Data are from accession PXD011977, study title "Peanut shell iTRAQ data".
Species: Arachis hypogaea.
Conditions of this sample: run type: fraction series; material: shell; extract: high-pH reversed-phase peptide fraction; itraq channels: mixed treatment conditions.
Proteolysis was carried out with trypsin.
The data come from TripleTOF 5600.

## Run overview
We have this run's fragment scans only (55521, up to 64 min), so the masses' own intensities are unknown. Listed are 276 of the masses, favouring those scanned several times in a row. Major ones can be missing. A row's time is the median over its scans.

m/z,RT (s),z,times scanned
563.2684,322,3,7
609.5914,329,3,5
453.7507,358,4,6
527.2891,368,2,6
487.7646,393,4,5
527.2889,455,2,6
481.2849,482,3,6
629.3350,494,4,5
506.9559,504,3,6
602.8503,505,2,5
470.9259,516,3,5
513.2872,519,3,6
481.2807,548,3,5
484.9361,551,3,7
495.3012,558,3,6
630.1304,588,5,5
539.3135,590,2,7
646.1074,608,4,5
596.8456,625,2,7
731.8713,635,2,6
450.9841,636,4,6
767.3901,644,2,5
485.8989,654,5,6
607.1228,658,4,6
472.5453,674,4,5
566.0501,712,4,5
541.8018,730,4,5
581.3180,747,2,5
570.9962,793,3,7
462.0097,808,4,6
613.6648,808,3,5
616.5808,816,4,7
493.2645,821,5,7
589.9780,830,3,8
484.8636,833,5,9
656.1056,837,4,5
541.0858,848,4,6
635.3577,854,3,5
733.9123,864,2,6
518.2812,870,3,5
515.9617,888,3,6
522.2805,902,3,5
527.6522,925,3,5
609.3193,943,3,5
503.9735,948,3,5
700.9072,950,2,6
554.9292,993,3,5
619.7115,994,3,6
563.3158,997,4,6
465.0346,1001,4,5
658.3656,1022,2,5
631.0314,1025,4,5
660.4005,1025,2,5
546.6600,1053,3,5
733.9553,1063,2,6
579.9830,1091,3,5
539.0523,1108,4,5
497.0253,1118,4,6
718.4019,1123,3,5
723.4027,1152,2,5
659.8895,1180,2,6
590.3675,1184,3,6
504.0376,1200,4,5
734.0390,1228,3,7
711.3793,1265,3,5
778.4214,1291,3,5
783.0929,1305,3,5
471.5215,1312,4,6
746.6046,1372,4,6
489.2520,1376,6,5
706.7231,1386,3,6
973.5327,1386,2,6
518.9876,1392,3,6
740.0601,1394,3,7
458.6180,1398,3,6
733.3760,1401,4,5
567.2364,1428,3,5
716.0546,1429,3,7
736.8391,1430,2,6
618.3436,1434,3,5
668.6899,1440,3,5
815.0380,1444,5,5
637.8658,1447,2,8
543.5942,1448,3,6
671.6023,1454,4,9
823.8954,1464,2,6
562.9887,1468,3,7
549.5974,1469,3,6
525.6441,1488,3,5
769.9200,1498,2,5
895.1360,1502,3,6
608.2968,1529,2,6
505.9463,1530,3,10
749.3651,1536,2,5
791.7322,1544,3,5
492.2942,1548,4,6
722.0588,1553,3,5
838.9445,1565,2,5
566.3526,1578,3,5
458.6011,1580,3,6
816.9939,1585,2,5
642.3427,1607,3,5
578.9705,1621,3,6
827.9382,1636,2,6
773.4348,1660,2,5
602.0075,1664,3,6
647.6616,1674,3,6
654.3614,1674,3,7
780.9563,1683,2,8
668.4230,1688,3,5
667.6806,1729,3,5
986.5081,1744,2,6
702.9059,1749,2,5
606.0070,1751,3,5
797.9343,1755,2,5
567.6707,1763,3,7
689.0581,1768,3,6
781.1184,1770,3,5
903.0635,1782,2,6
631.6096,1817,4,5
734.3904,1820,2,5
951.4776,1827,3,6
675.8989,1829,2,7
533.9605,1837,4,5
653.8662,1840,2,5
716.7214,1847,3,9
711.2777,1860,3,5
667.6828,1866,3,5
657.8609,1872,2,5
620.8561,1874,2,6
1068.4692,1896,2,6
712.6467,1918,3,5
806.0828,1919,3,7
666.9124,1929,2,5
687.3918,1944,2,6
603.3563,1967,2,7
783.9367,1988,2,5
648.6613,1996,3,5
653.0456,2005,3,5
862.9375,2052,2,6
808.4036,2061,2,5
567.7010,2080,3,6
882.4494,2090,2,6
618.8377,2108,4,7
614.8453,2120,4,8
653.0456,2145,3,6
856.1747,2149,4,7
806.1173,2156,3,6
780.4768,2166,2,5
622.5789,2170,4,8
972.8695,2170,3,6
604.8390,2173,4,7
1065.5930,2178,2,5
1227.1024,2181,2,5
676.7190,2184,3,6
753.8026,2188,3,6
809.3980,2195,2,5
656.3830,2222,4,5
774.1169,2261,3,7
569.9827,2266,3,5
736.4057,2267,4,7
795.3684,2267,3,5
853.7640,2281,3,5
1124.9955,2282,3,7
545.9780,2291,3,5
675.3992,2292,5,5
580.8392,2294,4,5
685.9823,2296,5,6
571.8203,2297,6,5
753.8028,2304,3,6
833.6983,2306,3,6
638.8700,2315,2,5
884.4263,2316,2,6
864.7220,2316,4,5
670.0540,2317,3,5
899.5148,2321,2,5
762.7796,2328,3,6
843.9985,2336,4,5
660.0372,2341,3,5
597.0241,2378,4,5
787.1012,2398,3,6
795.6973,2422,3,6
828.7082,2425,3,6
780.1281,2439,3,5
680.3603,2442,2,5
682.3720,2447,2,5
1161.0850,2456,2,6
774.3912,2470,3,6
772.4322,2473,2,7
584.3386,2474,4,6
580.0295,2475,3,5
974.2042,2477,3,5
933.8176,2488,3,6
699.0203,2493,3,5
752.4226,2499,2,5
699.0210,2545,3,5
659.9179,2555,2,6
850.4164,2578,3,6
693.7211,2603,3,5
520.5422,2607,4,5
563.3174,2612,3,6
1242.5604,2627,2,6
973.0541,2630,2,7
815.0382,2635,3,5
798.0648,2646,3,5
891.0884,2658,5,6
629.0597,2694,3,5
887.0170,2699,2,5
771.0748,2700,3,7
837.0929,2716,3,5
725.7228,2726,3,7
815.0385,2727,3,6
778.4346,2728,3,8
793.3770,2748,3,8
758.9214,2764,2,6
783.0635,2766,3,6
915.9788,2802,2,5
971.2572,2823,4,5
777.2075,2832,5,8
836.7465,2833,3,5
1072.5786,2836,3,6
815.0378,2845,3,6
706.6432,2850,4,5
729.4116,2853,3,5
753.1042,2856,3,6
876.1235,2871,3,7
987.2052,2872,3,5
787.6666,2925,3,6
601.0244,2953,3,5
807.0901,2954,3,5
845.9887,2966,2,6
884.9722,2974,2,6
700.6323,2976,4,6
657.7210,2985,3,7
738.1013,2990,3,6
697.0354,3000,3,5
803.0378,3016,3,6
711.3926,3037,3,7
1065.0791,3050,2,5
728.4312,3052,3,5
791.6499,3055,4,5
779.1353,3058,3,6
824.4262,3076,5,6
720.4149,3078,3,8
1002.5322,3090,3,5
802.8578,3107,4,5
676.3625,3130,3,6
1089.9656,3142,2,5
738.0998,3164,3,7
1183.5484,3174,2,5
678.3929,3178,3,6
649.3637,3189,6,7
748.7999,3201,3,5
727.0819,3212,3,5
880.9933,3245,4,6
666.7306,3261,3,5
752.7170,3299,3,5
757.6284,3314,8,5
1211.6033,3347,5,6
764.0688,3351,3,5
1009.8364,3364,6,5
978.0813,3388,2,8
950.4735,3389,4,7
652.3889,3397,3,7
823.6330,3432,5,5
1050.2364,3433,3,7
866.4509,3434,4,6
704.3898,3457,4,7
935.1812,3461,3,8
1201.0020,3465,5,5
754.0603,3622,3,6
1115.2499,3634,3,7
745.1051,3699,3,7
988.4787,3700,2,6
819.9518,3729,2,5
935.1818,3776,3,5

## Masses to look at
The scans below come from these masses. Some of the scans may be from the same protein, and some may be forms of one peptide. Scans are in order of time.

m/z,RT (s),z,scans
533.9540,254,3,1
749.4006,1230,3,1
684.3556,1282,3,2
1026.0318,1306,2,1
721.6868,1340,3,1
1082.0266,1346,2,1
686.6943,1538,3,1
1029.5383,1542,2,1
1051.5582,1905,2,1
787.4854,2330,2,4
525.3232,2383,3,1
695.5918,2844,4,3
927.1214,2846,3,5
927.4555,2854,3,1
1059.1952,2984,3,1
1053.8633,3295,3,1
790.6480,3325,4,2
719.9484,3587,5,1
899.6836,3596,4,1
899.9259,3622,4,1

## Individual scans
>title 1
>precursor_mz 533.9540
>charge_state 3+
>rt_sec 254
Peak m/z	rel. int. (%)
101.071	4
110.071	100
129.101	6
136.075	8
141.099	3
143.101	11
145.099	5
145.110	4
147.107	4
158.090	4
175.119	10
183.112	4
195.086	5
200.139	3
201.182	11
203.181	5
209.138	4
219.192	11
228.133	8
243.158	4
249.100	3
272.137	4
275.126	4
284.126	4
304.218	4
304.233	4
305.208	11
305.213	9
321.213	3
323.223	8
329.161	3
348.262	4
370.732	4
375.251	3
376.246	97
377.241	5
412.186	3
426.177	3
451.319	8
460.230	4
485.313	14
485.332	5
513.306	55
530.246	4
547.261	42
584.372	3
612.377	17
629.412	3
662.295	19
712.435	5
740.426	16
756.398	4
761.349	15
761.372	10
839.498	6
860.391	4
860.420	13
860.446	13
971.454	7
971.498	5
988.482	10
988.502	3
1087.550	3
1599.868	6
Candidate: (+304.21)-AHVQVVDSNGNR
Reliability: 0.99
From: Arachin 6 (A1DZF0)
Ions assigned:
175.119	y1
460.230	y4
547.261	y5
662.295	y6
761.349	y7
860.420	y8
988.482	y9
1087.550	y10
376.246	b1
513.306	b2
612.377	b3
740.426	b4
839.498	b5
158.090	y1-NH3
272.137	y2-NH3
329.161	y3-NH3
971.454	y9-NH3
348.262	a1
485.313	a2
584.372	a3
712.435	a4
200.139	internal-VQ-CO
228.133	internal-VQ
101.071	immonium Q
110.071	immonium H
305.213	intact tag

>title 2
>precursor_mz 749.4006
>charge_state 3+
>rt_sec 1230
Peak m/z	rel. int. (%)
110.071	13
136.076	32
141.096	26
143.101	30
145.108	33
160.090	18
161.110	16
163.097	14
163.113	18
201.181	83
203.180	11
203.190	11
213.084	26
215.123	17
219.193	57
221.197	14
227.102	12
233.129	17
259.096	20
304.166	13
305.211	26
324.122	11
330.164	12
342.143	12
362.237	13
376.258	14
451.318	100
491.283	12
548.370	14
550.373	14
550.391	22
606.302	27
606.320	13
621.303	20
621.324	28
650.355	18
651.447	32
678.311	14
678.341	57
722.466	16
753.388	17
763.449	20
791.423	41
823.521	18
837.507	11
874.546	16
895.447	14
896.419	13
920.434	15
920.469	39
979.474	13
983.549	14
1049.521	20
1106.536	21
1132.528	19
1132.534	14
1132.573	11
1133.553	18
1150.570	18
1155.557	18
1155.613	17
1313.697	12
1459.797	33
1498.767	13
Candidate: (+304.21)-GSGN(+0.98)GIEETIC(+57.02)TATVK(+304.21)
Reliability: 0.95
From: Arachin 6 (A1DZF0)
Ions assigned:
451.318	y1
550.391	y2
651.447	y3
722.466	y4
823.521	y5
983.549	y6
362.237	b1
621.324	b4
678.341	b5
791.423	b6
920.469	b7
1049.521	b8
1150.570	b9
1132.534	b9-H2O
1133.553	b9-NH3

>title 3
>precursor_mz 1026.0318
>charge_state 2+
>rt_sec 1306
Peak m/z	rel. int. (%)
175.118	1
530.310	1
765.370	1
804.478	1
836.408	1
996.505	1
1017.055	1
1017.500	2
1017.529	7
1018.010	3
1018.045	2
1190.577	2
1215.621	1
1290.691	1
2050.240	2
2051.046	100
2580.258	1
Candidate: RPFYSNAPQEIFIQQGR
Reliability: 0.90
From: Arachin 6 (A1DZF0)
Ions assigned:
175.118	y1
765.370	b6
836.408	b7
1190.577	b10
1017.500	precursor-NH3++
2051.046	precursor
1018.010	precursor-NH3++ iso1

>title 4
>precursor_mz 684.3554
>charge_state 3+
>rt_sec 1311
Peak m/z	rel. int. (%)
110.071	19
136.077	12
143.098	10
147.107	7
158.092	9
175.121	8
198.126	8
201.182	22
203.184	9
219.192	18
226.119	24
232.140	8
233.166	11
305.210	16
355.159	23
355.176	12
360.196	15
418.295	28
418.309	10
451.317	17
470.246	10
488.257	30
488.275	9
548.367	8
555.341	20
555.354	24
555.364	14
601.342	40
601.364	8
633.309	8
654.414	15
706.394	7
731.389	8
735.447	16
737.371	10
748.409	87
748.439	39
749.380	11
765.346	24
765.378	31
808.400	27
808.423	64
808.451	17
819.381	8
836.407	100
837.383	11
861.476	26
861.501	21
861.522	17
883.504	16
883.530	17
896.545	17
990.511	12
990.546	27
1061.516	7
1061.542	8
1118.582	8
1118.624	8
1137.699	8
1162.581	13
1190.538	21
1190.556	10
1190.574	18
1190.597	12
The same neutral mass as scan 3, in a different charge state and at about the same time. The peaks in common include that scan's b6, b7, b10 and y1.
Candidate: RPFYSNAPQEIFIQQGR
Reliability: 0.99
From: Arachin 6 (A1DZF0)
Ions assigned:
175.121	y1
232.140	y2
360.196	y3
488.257	y4
601.342	y5
748.409	y6
861.501	y7
990.546	y8
1118.582	y9
765.378	b6
836.407	b7
1061.516	b9
1190.556	b10
158.092	y1-NH3
470.246	y4-H2O
731.389	y6-NH3
633.309	b5-H2O
819.381	b7-NH3
737.371	a6
355.159	internal-PQE
136.077	immonium Y

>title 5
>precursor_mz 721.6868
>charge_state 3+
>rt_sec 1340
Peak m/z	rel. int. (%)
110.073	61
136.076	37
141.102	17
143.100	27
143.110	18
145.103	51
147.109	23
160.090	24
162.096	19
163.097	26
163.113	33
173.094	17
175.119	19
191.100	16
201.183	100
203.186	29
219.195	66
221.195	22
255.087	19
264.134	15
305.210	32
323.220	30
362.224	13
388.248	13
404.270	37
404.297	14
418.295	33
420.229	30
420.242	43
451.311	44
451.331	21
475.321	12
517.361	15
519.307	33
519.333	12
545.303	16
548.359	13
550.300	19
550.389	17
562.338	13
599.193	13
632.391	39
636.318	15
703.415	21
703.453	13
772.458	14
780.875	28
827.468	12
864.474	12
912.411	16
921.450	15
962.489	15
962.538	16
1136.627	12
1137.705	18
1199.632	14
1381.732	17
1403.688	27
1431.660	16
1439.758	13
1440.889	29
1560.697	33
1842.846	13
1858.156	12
Candidate: (+304.21)-DVLAC(+57.02)VHDGC(+57.02)EPTTLAT
Reliability: 0.99
From: Purple acid phosphatase (Ahy_A01g002369, A0A445EQL7)
Ions assigned:
191.100	y2
420.242	b1
519.307	b2
632.391	b3
962.538	b6
550.300	b7++
636.318	b9++
1431.660	b10
1560.697	b11
173.094	y2-H2O
110.073	immonium H
305.210	intact tag

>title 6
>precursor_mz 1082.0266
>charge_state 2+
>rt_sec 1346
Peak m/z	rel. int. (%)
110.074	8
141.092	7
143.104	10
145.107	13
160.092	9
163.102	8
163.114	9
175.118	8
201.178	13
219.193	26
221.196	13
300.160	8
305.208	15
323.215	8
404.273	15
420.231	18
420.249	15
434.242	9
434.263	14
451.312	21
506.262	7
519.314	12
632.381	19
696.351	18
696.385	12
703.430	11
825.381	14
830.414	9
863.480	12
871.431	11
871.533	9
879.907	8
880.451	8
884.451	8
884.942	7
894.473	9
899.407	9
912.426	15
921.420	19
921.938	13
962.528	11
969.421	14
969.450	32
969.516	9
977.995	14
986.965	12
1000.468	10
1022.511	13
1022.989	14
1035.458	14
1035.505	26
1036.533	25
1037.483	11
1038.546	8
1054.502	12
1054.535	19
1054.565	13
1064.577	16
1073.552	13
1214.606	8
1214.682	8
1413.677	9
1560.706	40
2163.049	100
Same neutral mass as scan 5, in a different charge state and at about the same time. Recurring here: scan 5's b2, b3, b6 and b11.
Candidate: (+304.21)-DVLAC(+57.02)VHDGC(+57.02)EPTTLAT
Reliability: 0.99
From: Purple acid phosphatase (Ahy_A01g002369, A0A445EQL7)
Ions assigned:
519.314	b2
632.381	b3
703.430	b4
962.528	b6
1214.606	b8
1560.706	b11
879.907	b13++
986.965	b15++
1022.511	b16++
1413.677	b10-H2O
921.420	b14-H2O++
110.074	immonium H

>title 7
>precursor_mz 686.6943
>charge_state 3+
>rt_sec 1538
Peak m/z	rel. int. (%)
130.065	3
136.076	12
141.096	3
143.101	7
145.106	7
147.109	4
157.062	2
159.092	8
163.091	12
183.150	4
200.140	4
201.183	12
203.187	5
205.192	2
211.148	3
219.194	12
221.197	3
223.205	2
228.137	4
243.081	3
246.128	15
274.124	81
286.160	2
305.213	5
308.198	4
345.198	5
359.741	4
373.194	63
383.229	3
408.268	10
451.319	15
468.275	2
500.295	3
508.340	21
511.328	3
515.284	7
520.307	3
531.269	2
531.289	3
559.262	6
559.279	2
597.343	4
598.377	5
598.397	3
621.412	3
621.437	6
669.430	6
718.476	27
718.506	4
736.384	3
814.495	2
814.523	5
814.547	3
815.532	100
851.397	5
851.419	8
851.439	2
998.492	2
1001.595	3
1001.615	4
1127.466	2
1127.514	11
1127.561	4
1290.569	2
Candidate: (+304.21)-SQSEN(+0.98)FEYVAFK(+304.21)
Reliability: 0.85
From: Arachin 6 (A1DZF0)
Ions assigned:
451.319	y1
598.377	y2
669.430	y3
520.307	b2
736.384	b4
851.397	b5
998.492	b6
1127.514	b7
1290.569	b8
136.076	immonium Y
305.213	intact tag

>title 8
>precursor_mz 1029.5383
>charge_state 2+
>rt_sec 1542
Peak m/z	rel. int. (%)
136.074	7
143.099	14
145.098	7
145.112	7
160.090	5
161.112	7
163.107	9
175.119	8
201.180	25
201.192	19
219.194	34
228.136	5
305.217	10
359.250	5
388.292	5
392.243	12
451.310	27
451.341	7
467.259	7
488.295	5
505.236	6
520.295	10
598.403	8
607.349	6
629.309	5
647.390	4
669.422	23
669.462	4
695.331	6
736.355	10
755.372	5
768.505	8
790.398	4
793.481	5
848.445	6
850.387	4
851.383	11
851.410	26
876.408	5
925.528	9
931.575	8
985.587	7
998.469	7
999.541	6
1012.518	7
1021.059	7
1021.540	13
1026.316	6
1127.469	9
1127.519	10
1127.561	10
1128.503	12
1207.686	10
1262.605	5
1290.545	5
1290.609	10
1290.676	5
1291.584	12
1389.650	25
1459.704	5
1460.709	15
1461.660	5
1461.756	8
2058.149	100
The same neutral mass as scan 7, at another charge and at about the same time. Shared peaks include scan 7's b2, b5, b6, b7, y1 and y3.
Candidate: (+304.21)-SQSEN(+0.98)FEYVAFK(+304.21)
Reliability: 0.95
From: Arachin 6 (A1DZF0)
Ions assigned:
451.310	y1
669.422	y3
768.505	y4
1207.686	y7
392.243	b1
520.295	b2
851.410	b5
998.469	b6
1127.519	b7
1389.650	b9
1460.709	b10
136.074	immonium Y

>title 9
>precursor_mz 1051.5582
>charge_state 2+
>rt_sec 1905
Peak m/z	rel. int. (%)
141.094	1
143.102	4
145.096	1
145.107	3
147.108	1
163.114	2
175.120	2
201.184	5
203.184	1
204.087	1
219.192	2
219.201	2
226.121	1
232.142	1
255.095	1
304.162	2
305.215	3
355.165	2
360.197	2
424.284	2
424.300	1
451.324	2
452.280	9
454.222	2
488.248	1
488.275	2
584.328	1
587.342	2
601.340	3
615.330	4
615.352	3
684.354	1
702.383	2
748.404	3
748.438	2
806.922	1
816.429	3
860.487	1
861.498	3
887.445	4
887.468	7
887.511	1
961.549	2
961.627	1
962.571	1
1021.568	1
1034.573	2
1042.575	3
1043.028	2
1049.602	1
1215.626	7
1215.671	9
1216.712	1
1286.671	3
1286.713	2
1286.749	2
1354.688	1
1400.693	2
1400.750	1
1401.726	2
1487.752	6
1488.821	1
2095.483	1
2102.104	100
Compared with scan 3, this peptide measures about 51.05 Da heavier. Shared peaks include scan 3's y1. Shifted by that mass: scan 3's b6 to 816.429 (b4 here), b7 to 887.445 (b5 here).
Candidate: (+304.21)-FYSNAPQEIFIQQGR
Reliability: 0.99
From: Arachin 6 (A1DZF0)
Ions assigned:
175.120	y1
232.142	y2
360.197	y3
488.248	y4
601.340	y5
748.404	y6
861.498	y7
1215.626	y10
1286.671	y11
1400.750	y12
1487.752	y13
452.280	b1
615.352	b2
702.383	b3
816.429	b4
887.445	b5
1354.688	b9
684.354	b3-H2O
424.284	a1
587.342	a2
1043.028	precursor-NH3++
2102.104	precursor

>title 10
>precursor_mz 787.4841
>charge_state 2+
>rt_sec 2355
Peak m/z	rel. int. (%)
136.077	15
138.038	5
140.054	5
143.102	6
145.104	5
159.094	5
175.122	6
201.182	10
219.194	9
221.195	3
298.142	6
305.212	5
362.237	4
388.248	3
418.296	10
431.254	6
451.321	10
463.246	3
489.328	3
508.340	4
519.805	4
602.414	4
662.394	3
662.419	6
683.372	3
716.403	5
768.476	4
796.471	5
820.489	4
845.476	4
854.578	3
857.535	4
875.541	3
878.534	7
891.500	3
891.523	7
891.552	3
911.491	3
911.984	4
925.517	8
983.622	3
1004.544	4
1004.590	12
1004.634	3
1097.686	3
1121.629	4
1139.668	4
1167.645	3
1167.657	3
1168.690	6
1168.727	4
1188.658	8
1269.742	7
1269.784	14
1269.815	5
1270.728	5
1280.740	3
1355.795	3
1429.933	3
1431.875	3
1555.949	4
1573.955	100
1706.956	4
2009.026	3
Candidate: (+304.21)-TANELNLLILR
Reliability: 0.90
From: Arachin 6 (A1DZF0)
Ions assigned:
175.122	y1
854.578	y7
983.622	y8
1097.686	y9
1168.690	y10
1269.742	b9-NH3
1573.955	precursor
305.212	intact tag

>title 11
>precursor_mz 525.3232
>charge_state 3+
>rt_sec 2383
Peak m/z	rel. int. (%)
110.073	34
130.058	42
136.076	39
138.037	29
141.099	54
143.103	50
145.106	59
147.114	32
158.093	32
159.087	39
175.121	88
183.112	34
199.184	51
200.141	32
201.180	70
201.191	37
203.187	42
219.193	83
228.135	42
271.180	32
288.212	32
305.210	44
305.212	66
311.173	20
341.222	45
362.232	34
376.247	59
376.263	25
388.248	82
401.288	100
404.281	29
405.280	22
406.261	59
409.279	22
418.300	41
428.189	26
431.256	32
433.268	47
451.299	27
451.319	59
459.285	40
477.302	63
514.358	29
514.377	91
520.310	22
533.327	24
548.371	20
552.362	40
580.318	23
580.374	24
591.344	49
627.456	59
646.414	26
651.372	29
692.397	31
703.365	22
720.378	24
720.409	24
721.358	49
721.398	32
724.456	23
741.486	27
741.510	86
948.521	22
Candidate: (+304.21)-TANELNLLILR
Reliability: 0.99
From: Arachin 6 (A1DZF0)
Ions assigned:
175.121	y1
401.288	y3
514.377	y4
627.456	y5
741.510	y6
406.261	b1
477.302	b2
591.344	b3
720.378	b4
158.093	y1-NH3
271.180	y2-NH3
459.285	b2-H2O
703.365	b4-NH3
692.397	a4
341.222	internal-LNL
305.212	intact tag

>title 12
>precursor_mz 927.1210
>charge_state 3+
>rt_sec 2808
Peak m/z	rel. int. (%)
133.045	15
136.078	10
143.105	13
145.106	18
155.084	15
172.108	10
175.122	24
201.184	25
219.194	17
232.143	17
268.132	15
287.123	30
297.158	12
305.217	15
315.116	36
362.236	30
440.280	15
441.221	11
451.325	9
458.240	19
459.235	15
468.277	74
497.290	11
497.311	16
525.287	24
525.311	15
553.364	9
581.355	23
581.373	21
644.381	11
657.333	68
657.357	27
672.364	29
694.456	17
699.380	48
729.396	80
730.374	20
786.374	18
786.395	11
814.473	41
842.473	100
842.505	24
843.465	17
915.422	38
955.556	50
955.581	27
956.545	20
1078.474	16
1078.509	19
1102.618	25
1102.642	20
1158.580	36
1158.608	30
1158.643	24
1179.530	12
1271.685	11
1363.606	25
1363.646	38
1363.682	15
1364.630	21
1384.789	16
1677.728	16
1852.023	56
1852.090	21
Candidate: (+304.21)-GYFGLIFPGC(+57.02)PSTYEEPAQQ(+0.98)GR
Reliability: 0.75
Lower-ranked matches: (+304.21)-GYFGLIFPGC(+57.02)PSTYEEPAQ(+0.98)QGR [0.25]
From: Arachin 6 (A1DZF0)
Ions assigned (best match):
175.122	y1
232.143	y2
657.333	y6
786.374	y7
915.422	y8
1078.474	y9
1179.530	y10
1363.606	y12
1677.728	y15
362.236	b1
525.287	b2
672.364	b3
729.396	b4
842.473	b5
955.556	b6
1102.618	b7
497.311	a2
644.381	a3
814.473	a5
297.158	internal-PAQ
315.116	internal-PGC(+57.02)
133.045	immonium C(cam)
136.078	immonium Y

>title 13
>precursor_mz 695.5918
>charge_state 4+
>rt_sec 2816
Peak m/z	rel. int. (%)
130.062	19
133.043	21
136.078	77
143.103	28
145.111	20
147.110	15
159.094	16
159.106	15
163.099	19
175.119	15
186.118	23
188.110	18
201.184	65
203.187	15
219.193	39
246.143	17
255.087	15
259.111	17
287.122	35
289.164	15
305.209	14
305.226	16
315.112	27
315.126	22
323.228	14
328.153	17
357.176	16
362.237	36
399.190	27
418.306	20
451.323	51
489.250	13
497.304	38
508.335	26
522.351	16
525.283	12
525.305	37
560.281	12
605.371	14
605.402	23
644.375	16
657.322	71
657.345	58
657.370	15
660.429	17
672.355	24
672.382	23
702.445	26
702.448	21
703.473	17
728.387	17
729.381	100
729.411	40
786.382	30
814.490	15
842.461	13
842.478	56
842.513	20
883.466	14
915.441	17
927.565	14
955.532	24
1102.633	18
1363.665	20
Candidate: (+304.21)-GYFGLIFPGC(+57.02)PSTYEEPAQQ(+0.98)GR
Reliability: 0.55
Lower-ranked matches: (+304.21)-GYFGLIFPGC(+57.02)PSTYEEPAQ(+0.98)QGR [0.40]
From: Arachin 6 (A1DZF0)
Ions assigned (best match):
175.119	y1
489.250	y4
560.281	y5
657.322	y6
786.382	y7
915.441	y8
362.237	b1
525.305	b2
672.355	b3
729.381	b4
842.478	b5
1102.633	b7
497.304	a2
644.375	a3
315.112	internal-PGC(+57.02)
133.043	immonium C(cam)
136.078	immonium Y

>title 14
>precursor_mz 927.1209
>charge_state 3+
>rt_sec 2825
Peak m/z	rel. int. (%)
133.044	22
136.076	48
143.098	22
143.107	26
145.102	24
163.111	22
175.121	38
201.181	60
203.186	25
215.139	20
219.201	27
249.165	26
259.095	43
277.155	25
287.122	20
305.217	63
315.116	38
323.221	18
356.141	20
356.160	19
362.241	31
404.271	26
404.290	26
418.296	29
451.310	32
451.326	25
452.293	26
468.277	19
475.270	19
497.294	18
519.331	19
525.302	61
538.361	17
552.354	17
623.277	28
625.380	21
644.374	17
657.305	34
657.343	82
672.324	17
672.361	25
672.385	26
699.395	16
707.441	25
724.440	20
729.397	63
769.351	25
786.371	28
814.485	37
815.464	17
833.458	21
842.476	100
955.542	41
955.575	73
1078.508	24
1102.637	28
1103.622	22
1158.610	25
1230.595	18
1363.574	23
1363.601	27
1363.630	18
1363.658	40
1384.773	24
Candidate: (+304.21)-GYFGLIFPGC(+57.02)PSTYEEPAQQ(+0.98)GR
Reliability: 0.60
Lower-ranked matches: (+304.21)-GYFGLIFPGC(+57.02)PSTYEEPAQ(+0.98)QGR [0.35]
From: Arachin 6 (A1DZF0)
Ions assigned (best match):
175.121	y1
657.343	y6
786.371	y7
1078.508	y9
1363.601	y12
362.241	b1
525.302	b2
672.361	b3
729.397	b4
842.476	b5
955.542	b6
1102.637	b7
769.351	y7-NH3
497.294	a2
644.374	a3
814.485	a5
315.116	internal-PGC(+57.02)
133.044	immonium C(cam)
136.076	immonium Y
305.217	intact tag

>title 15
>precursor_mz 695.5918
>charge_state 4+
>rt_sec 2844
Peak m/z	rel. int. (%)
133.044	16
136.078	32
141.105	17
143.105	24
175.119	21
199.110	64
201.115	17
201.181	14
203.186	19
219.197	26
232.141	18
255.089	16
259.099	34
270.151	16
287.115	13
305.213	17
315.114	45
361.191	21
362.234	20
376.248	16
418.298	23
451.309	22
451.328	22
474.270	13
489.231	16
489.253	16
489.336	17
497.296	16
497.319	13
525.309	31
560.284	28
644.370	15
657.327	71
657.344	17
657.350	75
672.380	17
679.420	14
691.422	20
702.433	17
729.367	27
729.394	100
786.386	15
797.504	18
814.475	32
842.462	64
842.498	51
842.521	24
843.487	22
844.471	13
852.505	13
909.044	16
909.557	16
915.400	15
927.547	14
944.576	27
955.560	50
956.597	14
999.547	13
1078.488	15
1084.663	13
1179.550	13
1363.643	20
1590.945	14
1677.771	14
Candidate: (+304.21)-GYFGLIFPGC(+57.02)PSTYEEPAQQ(+0.98)GR
Reliability: 0.90
Lower-ranked matches: (+304.21)-GYFGLIFPGC(+57.02)PSTYEEPAQ(+0.98)QGR [0.10]
From: Arachin 6 (A1DZF0)
Ions assigned (best match):
175.119	y1
232.141	y2
560.284	y5
657.327	y6
786.386	y7
915.400	y8
1078.488	y9
1179.550	y10
362.234	b1
729.394	b4
842.462	b5
955.560	b6
497.296	a2
644.370	a3
814.475	a5
315.114	internal-PGC(+57.02)
133.044	immonium C(cam)
136.078	immonium Y
305.213	intact tag

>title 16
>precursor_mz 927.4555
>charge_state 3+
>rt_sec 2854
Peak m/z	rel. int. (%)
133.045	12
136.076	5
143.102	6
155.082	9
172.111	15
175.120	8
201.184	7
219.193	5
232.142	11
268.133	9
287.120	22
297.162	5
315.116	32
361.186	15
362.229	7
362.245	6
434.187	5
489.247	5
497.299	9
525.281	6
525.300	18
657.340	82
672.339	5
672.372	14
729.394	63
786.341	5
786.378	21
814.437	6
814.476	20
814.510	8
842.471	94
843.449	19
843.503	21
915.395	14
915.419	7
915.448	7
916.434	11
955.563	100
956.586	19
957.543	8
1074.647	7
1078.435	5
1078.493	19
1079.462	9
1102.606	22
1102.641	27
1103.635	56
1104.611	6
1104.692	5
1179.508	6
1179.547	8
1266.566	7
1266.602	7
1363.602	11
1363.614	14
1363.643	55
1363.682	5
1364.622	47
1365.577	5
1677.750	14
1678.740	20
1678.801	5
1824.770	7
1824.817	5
Candidate: (+304.21)-GYFGLIFPGC(+57.02)PSTYEEPAQQ(+0.98)GR as its M+1 isotope
Reliability: 0.90
From: Arachin 6 (A1DZF0)
Ions assigned:
175.120	y1
232.142	y2
361.186	y3
489.247	y4
657.340	y6
786.378	y7
915.419	y8
1078.493	y9
1179.547	y10
1266.566	y11
1363.614	y12
1677.750	y15
1824.770	y16
362.229	b1
525.300	b2
672.372	b3
729.394	b4
842.471	b5
955.563	b6
1102.641	b7
497.299	a2
155.082	internal-PG
315.116	internal-PGC(+57.02)
133.045	immonium C(cam)
136.076	immonium Y
1103.635	b7 iso1
1364.622	y12 iso1
1678.740	y15 iso1

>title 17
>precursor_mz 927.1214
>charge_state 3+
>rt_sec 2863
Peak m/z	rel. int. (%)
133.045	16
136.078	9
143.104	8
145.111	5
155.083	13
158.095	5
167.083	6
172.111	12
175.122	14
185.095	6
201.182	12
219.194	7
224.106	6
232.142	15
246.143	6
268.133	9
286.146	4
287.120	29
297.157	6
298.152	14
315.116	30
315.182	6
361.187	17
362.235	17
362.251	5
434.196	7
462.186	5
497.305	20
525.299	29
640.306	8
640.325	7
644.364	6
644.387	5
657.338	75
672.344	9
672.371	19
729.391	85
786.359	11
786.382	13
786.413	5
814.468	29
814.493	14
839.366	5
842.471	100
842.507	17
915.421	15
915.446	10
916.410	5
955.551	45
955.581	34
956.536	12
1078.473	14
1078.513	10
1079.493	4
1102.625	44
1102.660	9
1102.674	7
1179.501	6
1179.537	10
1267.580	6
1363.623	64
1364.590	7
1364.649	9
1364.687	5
The same neutral mass as scan 15, in a different charge state and at about the same time. Recurring here: scan 15's b6, y1, y2, y6, y7, y8, y9 and y10.
Candidate: (+304.21)-GYFGLIFPGC(+57.02)PSTYEEPAQQ(+0.98)GR
Reliability: 0.95
From: Arachin 6 (A1DZF0)
Ions assigned:
175.122	y1
232.142	y2
361.187	y3
657.338	y6
786.382	y7
915.421	y8
1078.473	y9
1179.537	y10
1363.623	y12
839.366	y15++
362.235	b1
525.299	b2
672.371	b3
729.391	b4
842.471	b5
955.551	b6
1102.625	b7
158.095	y1-NH3
640.306	y6-NH3
497.305	a2
644.364	a3
155.083	internal-PG
167.083	internal-PS-H2O
185.095	internal-PS
297.157	internal-PAQ
315.116	internal-PGC(+57.02)
462.186	internal-FPGC(+57.02)
133.045	immonium C(cam)
136.078	immonium Y

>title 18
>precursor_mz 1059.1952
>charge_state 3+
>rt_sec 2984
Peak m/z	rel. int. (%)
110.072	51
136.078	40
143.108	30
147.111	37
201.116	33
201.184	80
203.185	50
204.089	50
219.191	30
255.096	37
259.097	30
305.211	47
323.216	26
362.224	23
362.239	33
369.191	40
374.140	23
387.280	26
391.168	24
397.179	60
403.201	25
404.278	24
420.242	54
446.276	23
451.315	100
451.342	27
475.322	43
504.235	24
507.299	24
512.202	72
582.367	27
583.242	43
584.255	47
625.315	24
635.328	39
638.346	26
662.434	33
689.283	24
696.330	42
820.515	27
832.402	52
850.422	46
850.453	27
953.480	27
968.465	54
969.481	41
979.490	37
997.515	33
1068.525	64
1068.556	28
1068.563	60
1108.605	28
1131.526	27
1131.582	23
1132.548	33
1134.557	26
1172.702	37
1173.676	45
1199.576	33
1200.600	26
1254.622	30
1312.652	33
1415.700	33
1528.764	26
Candidate: (+304.21)-DSQNTFAMLTTFNEVDM(+15.99)TNLMK(+304.21)
Reliability: 0.85
From: dihydrolipoyllysine-residue succinyltransferase (Ahy_A07g031272, A0A445C3D4)
Ions assigned:
451.315	y1
582.367	y2
420.242	b1
635.328	b3
850.422	b5
1068.525	b7
1199.576	b8
1312.652	b9
1108.605	y7-CH4SO
1254.622	y8-NH3
832.402	b5-H2O
979.490	b6-H2O
305.211	intact tag

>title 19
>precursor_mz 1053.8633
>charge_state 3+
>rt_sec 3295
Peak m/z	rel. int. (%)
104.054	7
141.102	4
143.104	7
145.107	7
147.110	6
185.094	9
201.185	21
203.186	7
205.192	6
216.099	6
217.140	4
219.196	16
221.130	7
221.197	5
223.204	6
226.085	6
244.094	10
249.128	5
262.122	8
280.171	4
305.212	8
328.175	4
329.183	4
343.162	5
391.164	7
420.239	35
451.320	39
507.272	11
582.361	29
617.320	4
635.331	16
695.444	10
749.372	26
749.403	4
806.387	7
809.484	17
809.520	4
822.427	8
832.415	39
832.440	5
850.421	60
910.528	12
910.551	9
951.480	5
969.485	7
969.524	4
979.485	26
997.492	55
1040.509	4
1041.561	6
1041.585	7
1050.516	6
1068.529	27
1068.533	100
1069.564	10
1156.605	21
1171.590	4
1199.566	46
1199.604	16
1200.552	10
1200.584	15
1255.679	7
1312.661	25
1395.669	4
Against scan 18, this peptide measures about 16.00 Da lighter. The peaks in common include that scan's b1, b3, b5, b7, b8, b9, y1 and y2.
Candidate: (+304.21)-DSQNTFAMLTTFNEVDMTNLMK(+304.21)
Reliability: 0.99
From: dihydrolipoyllysine-residue succinyltransferase (Ahy_A07g031272, A0A445C3D4)
Ions assigned:
451.320	y1
582.361	y2
695.444	y3
809.484	y4
910.528	y5
1041.585	y6
1156.605	y7
1255.679	y8
420.239	b1
507.272	b2
635.331	b3
749.372	b4
850.421	b5
997.492	b6
1068.529	b7
1199.566	b8
1312.661	b9
617.320	b3-H2O
832.415	b5-H2O
979.485	b6-H2O
1050.516	b7-H2O
822.427	a5
216.099	internal-SQ
226.085	internal-NE-H2O
244.094	internal-NE
329.183	internal-TNL
343.162	internal-NEV
391.164	internal-FNE
104.054	immonium M
305.212	intact tag

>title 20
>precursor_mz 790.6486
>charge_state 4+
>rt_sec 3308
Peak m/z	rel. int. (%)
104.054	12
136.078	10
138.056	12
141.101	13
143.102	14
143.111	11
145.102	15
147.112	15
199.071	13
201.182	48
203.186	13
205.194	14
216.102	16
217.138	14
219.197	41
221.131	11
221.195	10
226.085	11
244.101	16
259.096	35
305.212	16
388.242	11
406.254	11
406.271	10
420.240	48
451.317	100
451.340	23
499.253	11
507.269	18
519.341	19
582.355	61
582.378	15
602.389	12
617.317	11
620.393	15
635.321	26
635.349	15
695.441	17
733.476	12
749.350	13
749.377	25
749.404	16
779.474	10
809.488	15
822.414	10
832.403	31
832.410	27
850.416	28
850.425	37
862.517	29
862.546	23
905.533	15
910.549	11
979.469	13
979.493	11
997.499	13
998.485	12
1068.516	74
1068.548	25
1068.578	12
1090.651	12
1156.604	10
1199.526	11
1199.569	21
The same neutral mass as scan 19, at another charge and at about the same time. The peaks in common include that scan's b6, b7, b8, y1, y2, y3, y4 and y7.
Candidate: (+304.21)-DSQNTFAMLTTFNEVDMTNLMK(+304.21)
Reliability: 0.99
From: dihydrolipoyllysine-residue succinyltransferase (Ahy_A07g031272, A0A445C3D4)
Ions assigned:
451.317	y1
582.355	y2
695.441	y3
809.488	y4
910.549	y5
1156.604	y7
420.240	b1
507.269	b2
635.321	b3
749.377	b4
850.425	b5
997.499	b6
1068.516	b7
1199.569	b8
617.317	b3-H2O
832.410	b5-H2O
979.469	b6-H2O
104.054	immonium M
305.212	intact tag

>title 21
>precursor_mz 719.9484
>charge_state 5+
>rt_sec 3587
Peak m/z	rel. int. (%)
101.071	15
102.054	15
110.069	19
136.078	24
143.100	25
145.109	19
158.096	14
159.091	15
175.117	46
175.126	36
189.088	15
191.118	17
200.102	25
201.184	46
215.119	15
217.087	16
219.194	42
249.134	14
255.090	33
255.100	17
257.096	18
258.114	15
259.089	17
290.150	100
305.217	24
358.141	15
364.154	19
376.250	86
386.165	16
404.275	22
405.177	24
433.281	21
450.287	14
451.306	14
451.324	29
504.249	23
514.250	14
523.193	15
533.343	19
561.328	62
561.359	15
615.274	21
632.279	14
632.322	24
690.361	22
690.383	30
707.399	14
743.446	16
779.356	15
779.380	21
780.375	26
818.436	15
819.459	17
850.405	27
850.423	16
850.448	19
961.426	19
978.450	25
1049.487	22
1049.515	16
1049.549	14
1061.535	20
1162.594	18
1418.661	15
Candidate: (+304.21)-AGQEQENEGGNIFSGFTSEFLAQAFQVDDR
Reliability: 0.99
From: Arachin 6 (A1DZF0)
Ions assigned:
175.117	y1
290.150	y2
405.177	y3
504.249	y4
779.380	y6
850.405	y7
978.450	y8
1049.515	y9
1162.594	y10
376.250	b1
433.281	b2
561.328	b3
690.383	b4
818.436	b5
1061.535	b7
1418.661	b11
158.096	y1-NH3
615.274	y5-NH3
961.426	y8-NH3
533.343	a3
358.141	internal-NEGG
364.154	internal-SEF
101.071	immonium Q
102.054	immonium E
305.217	intact tag

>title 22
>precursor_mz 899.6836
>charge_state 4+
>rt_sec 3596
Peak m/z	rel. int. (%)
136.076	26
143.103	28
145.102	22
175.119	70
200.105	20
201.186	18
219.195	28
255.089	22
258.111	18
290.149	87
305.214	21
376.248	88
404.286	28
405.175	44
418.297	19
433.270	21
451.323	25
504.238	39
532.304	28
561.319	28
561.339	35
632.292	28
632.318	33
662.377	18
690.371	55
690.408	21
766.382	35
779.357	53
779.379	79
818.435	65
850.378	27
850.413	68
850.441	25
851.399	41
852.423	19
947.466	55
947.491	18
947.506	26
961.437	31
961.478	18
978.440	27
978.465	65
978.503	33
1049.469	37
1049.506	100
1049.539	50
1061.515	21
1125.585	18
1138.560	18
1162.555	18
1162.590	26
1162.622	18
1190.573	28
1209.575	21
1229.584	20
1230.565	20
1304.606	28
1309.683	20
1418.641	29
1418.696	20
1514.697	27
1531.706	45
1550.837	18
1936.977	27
The same neutral mass as scan 21, at another charge and at about the same time. The peaks in common include that scan's y2, y3, y4, y6, y7, y8, y9 and y10.
Candidate: (+304.21)-AGQEQENEGGNIFSGFTSEFLAQAFQVDDR
Reliability: 0.99
From: Arachin 6 (A1DZF0)
Ions assigned:
175.119	y1
290.149	y2
405.175	y3
504.238	y4
632.292	y5
779.379	y6
850.413	y7
978.465	y8
1049.506	y9
1162.590	y10
376.248	b1
433.270	b2
561.339	b3
690.371	b4
818.435	b5
947.466	b6
1061.515	b7
1190.573	b8
1304.606	b10
1418.641	b11
1531.706	b12
961.437	y8-NH3
1229.584	b9-H2O
1230.565	b9-NH3
1514.697	b12-NH3
662.377	a4
200.105	internal-AQ
258.111	internal-QE
305.214	intact tag

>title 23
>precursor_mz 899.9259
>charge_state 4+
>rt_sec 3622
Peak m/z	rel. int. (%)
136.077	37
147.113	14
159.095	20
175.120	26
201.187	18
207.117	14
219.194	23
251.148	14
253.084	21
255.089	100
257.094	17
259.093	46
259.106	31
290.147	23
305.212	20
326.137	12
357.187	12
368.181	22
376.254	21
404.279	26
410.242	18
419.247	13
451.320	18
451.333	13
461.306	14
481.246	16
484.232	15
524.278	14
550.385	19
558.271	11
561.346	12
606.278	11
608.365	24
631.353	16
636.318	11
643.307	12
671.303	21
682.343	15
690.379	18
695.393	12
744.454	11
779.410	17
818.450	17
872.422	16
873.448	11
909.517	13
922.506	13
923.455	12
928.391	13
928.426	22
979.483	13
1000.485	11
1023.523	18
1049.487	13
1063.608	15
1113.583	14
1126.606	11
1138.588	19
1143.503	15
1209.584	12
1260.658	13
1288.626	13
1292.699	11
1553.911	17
Candidate: (+304.21)-AGQEQEN(+0.98)EGGNIFSGFTSEFLAQAFQVDDR
Reliability: 0.15
Lower-ranked matches: (+304.21)-AGQEQENEGGN(+0.98)IFSGFTSEFLAQAFQVDDR [0.15]; (+304.21)-AGQEQENEGGNIFSGFTSEFLAQAFQVDDR as its M+1 isotope [0.10]
From: Arachin 6 (A1DZF0), if the peptide is right
Ions assigned (best match):
175.120	y1
290.147	y2
1049.487	y9
376.254	b1
690.379	b4
818.450	b5
305.212	intact tag

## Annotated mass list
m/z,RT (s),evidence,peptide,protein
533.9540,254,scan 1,(+304.21)-AHVQVVDSNGNR,Arachin 6 (A1DZF0)
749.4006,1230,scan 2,(+304.21)-GSGN(+0.98)GIEETIC(+57.02)TATVK(+304.21),Arachin 6 (A1DZF0)
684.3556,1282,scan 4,RPFYSNAPQEIFIQQGR,Arachin 6 (A1DZF0)
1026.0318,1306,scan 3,RPFYSNAPQEIFIQQGR,Arachin 6 (A1DZF0)
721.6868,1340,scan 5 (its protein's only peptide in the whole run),(+304.21)-DVLAC(+57.02)VHDGC(+57.02)EPTTLAT,Purple acid phosphatase (A0A445EQL7) (rests on one peptide)
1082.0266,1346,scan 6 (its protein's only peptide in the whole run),(+304.21)-DVLAC(+57.02)VHDGC(+57.02)EPTTLAT,Purple acid phosphatase (A0A445EQL7) (rests on one peptide)
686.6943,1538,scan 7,(+304.21)-SQSEN(+0.98)FEYVAFK(+304.21),Arachin 6 (A1DZF0)
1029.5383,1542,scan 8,(+304.21)-SQSEN(+0.98)FEYVAFK(+304.21),Arachin 6 (A1DZF0)
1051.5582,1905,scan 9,(+304.21)-FYSNAPQEIFIQQGR,Arachin 6 (A1DZF0)
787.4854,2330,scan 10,(+304.21)-TANELNLLILR,Arachin 6 (A1DZF0)
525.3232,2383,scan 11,(+304.21)-TANELNLLILR,Arachin 6 (A1DZF0)
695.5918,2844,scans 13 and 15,(+304.21)-GYFGLIFPGC(+57.02)PSTYEEPAQQ(+0.98)GR (site uncertain),Arachin 6 (A1DZF0)
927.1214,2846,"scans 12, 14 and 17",(+304.21)-GYFGLIFPGC(+57.02)PSTYEEPAQQ(+0.98)GR,Arachin 6 (A1DZF0)
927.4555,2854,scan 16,(+304.21)-GYFGLIFPGC(+57.02)PSTYEEPAQQ(+0.98)GR as its M+1 isotope,Arachin 6 (A1DZF0)
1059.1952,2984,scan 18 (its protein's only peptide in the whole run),(+304.21)-DSQNTFAMLTTFNEVDM(+15.99)TNLMK(+304.21),dihydrolipoyllysine-residue succinyltransferase (A0A445C3D4) (rests on one peptide)
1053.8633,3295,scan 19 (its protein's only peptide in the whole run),(+304.21)-DSQNTFAMLTTFNEVDMTNLMK(+304.21),dihydrolipoyllysine-residue succinyltransferase (A0A445C3D4) (rests on one peptide)
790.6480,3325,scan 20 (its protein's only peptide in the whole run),(+304.21)-DSQNTFAMLTTFNEVDMTNLMK(+304.21),dihydrolipoyllysine-residue succinyltransferase (A0A445C3D4) (rests on one peptide)
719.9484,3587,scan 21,(+304.21)-AGQEQENEGGNIFSGFTSEFLAQAFQVDDR,Arachin 6 (A1DZF0)
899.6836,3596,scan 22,(+304.21)-AGQEQENEGGNIFSGFTSEFLAQAFQVDDR,Arachin 6 (A1DZF0)
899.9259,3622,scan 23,(+304.21)-AGQEQEN(+0.98)EGGNIFSGFTSEFLAQAFQVDDR (only a guess),"Arachin 6 (A1DZF0), if the peptide is right"

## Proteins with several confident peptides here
- Scans 1, 2, 3, 4, 7, 8, 9, 10, 11, 12, 13, 14, 15, 16, 17, 21 and 22: 8 peptides of Arachin 6 (A1DZF0). These scans cover residues 82-120, 249-278, 341-356, 377-387, 423-434 and 458-469 of its 529 residues. Scan 23 may belong here too.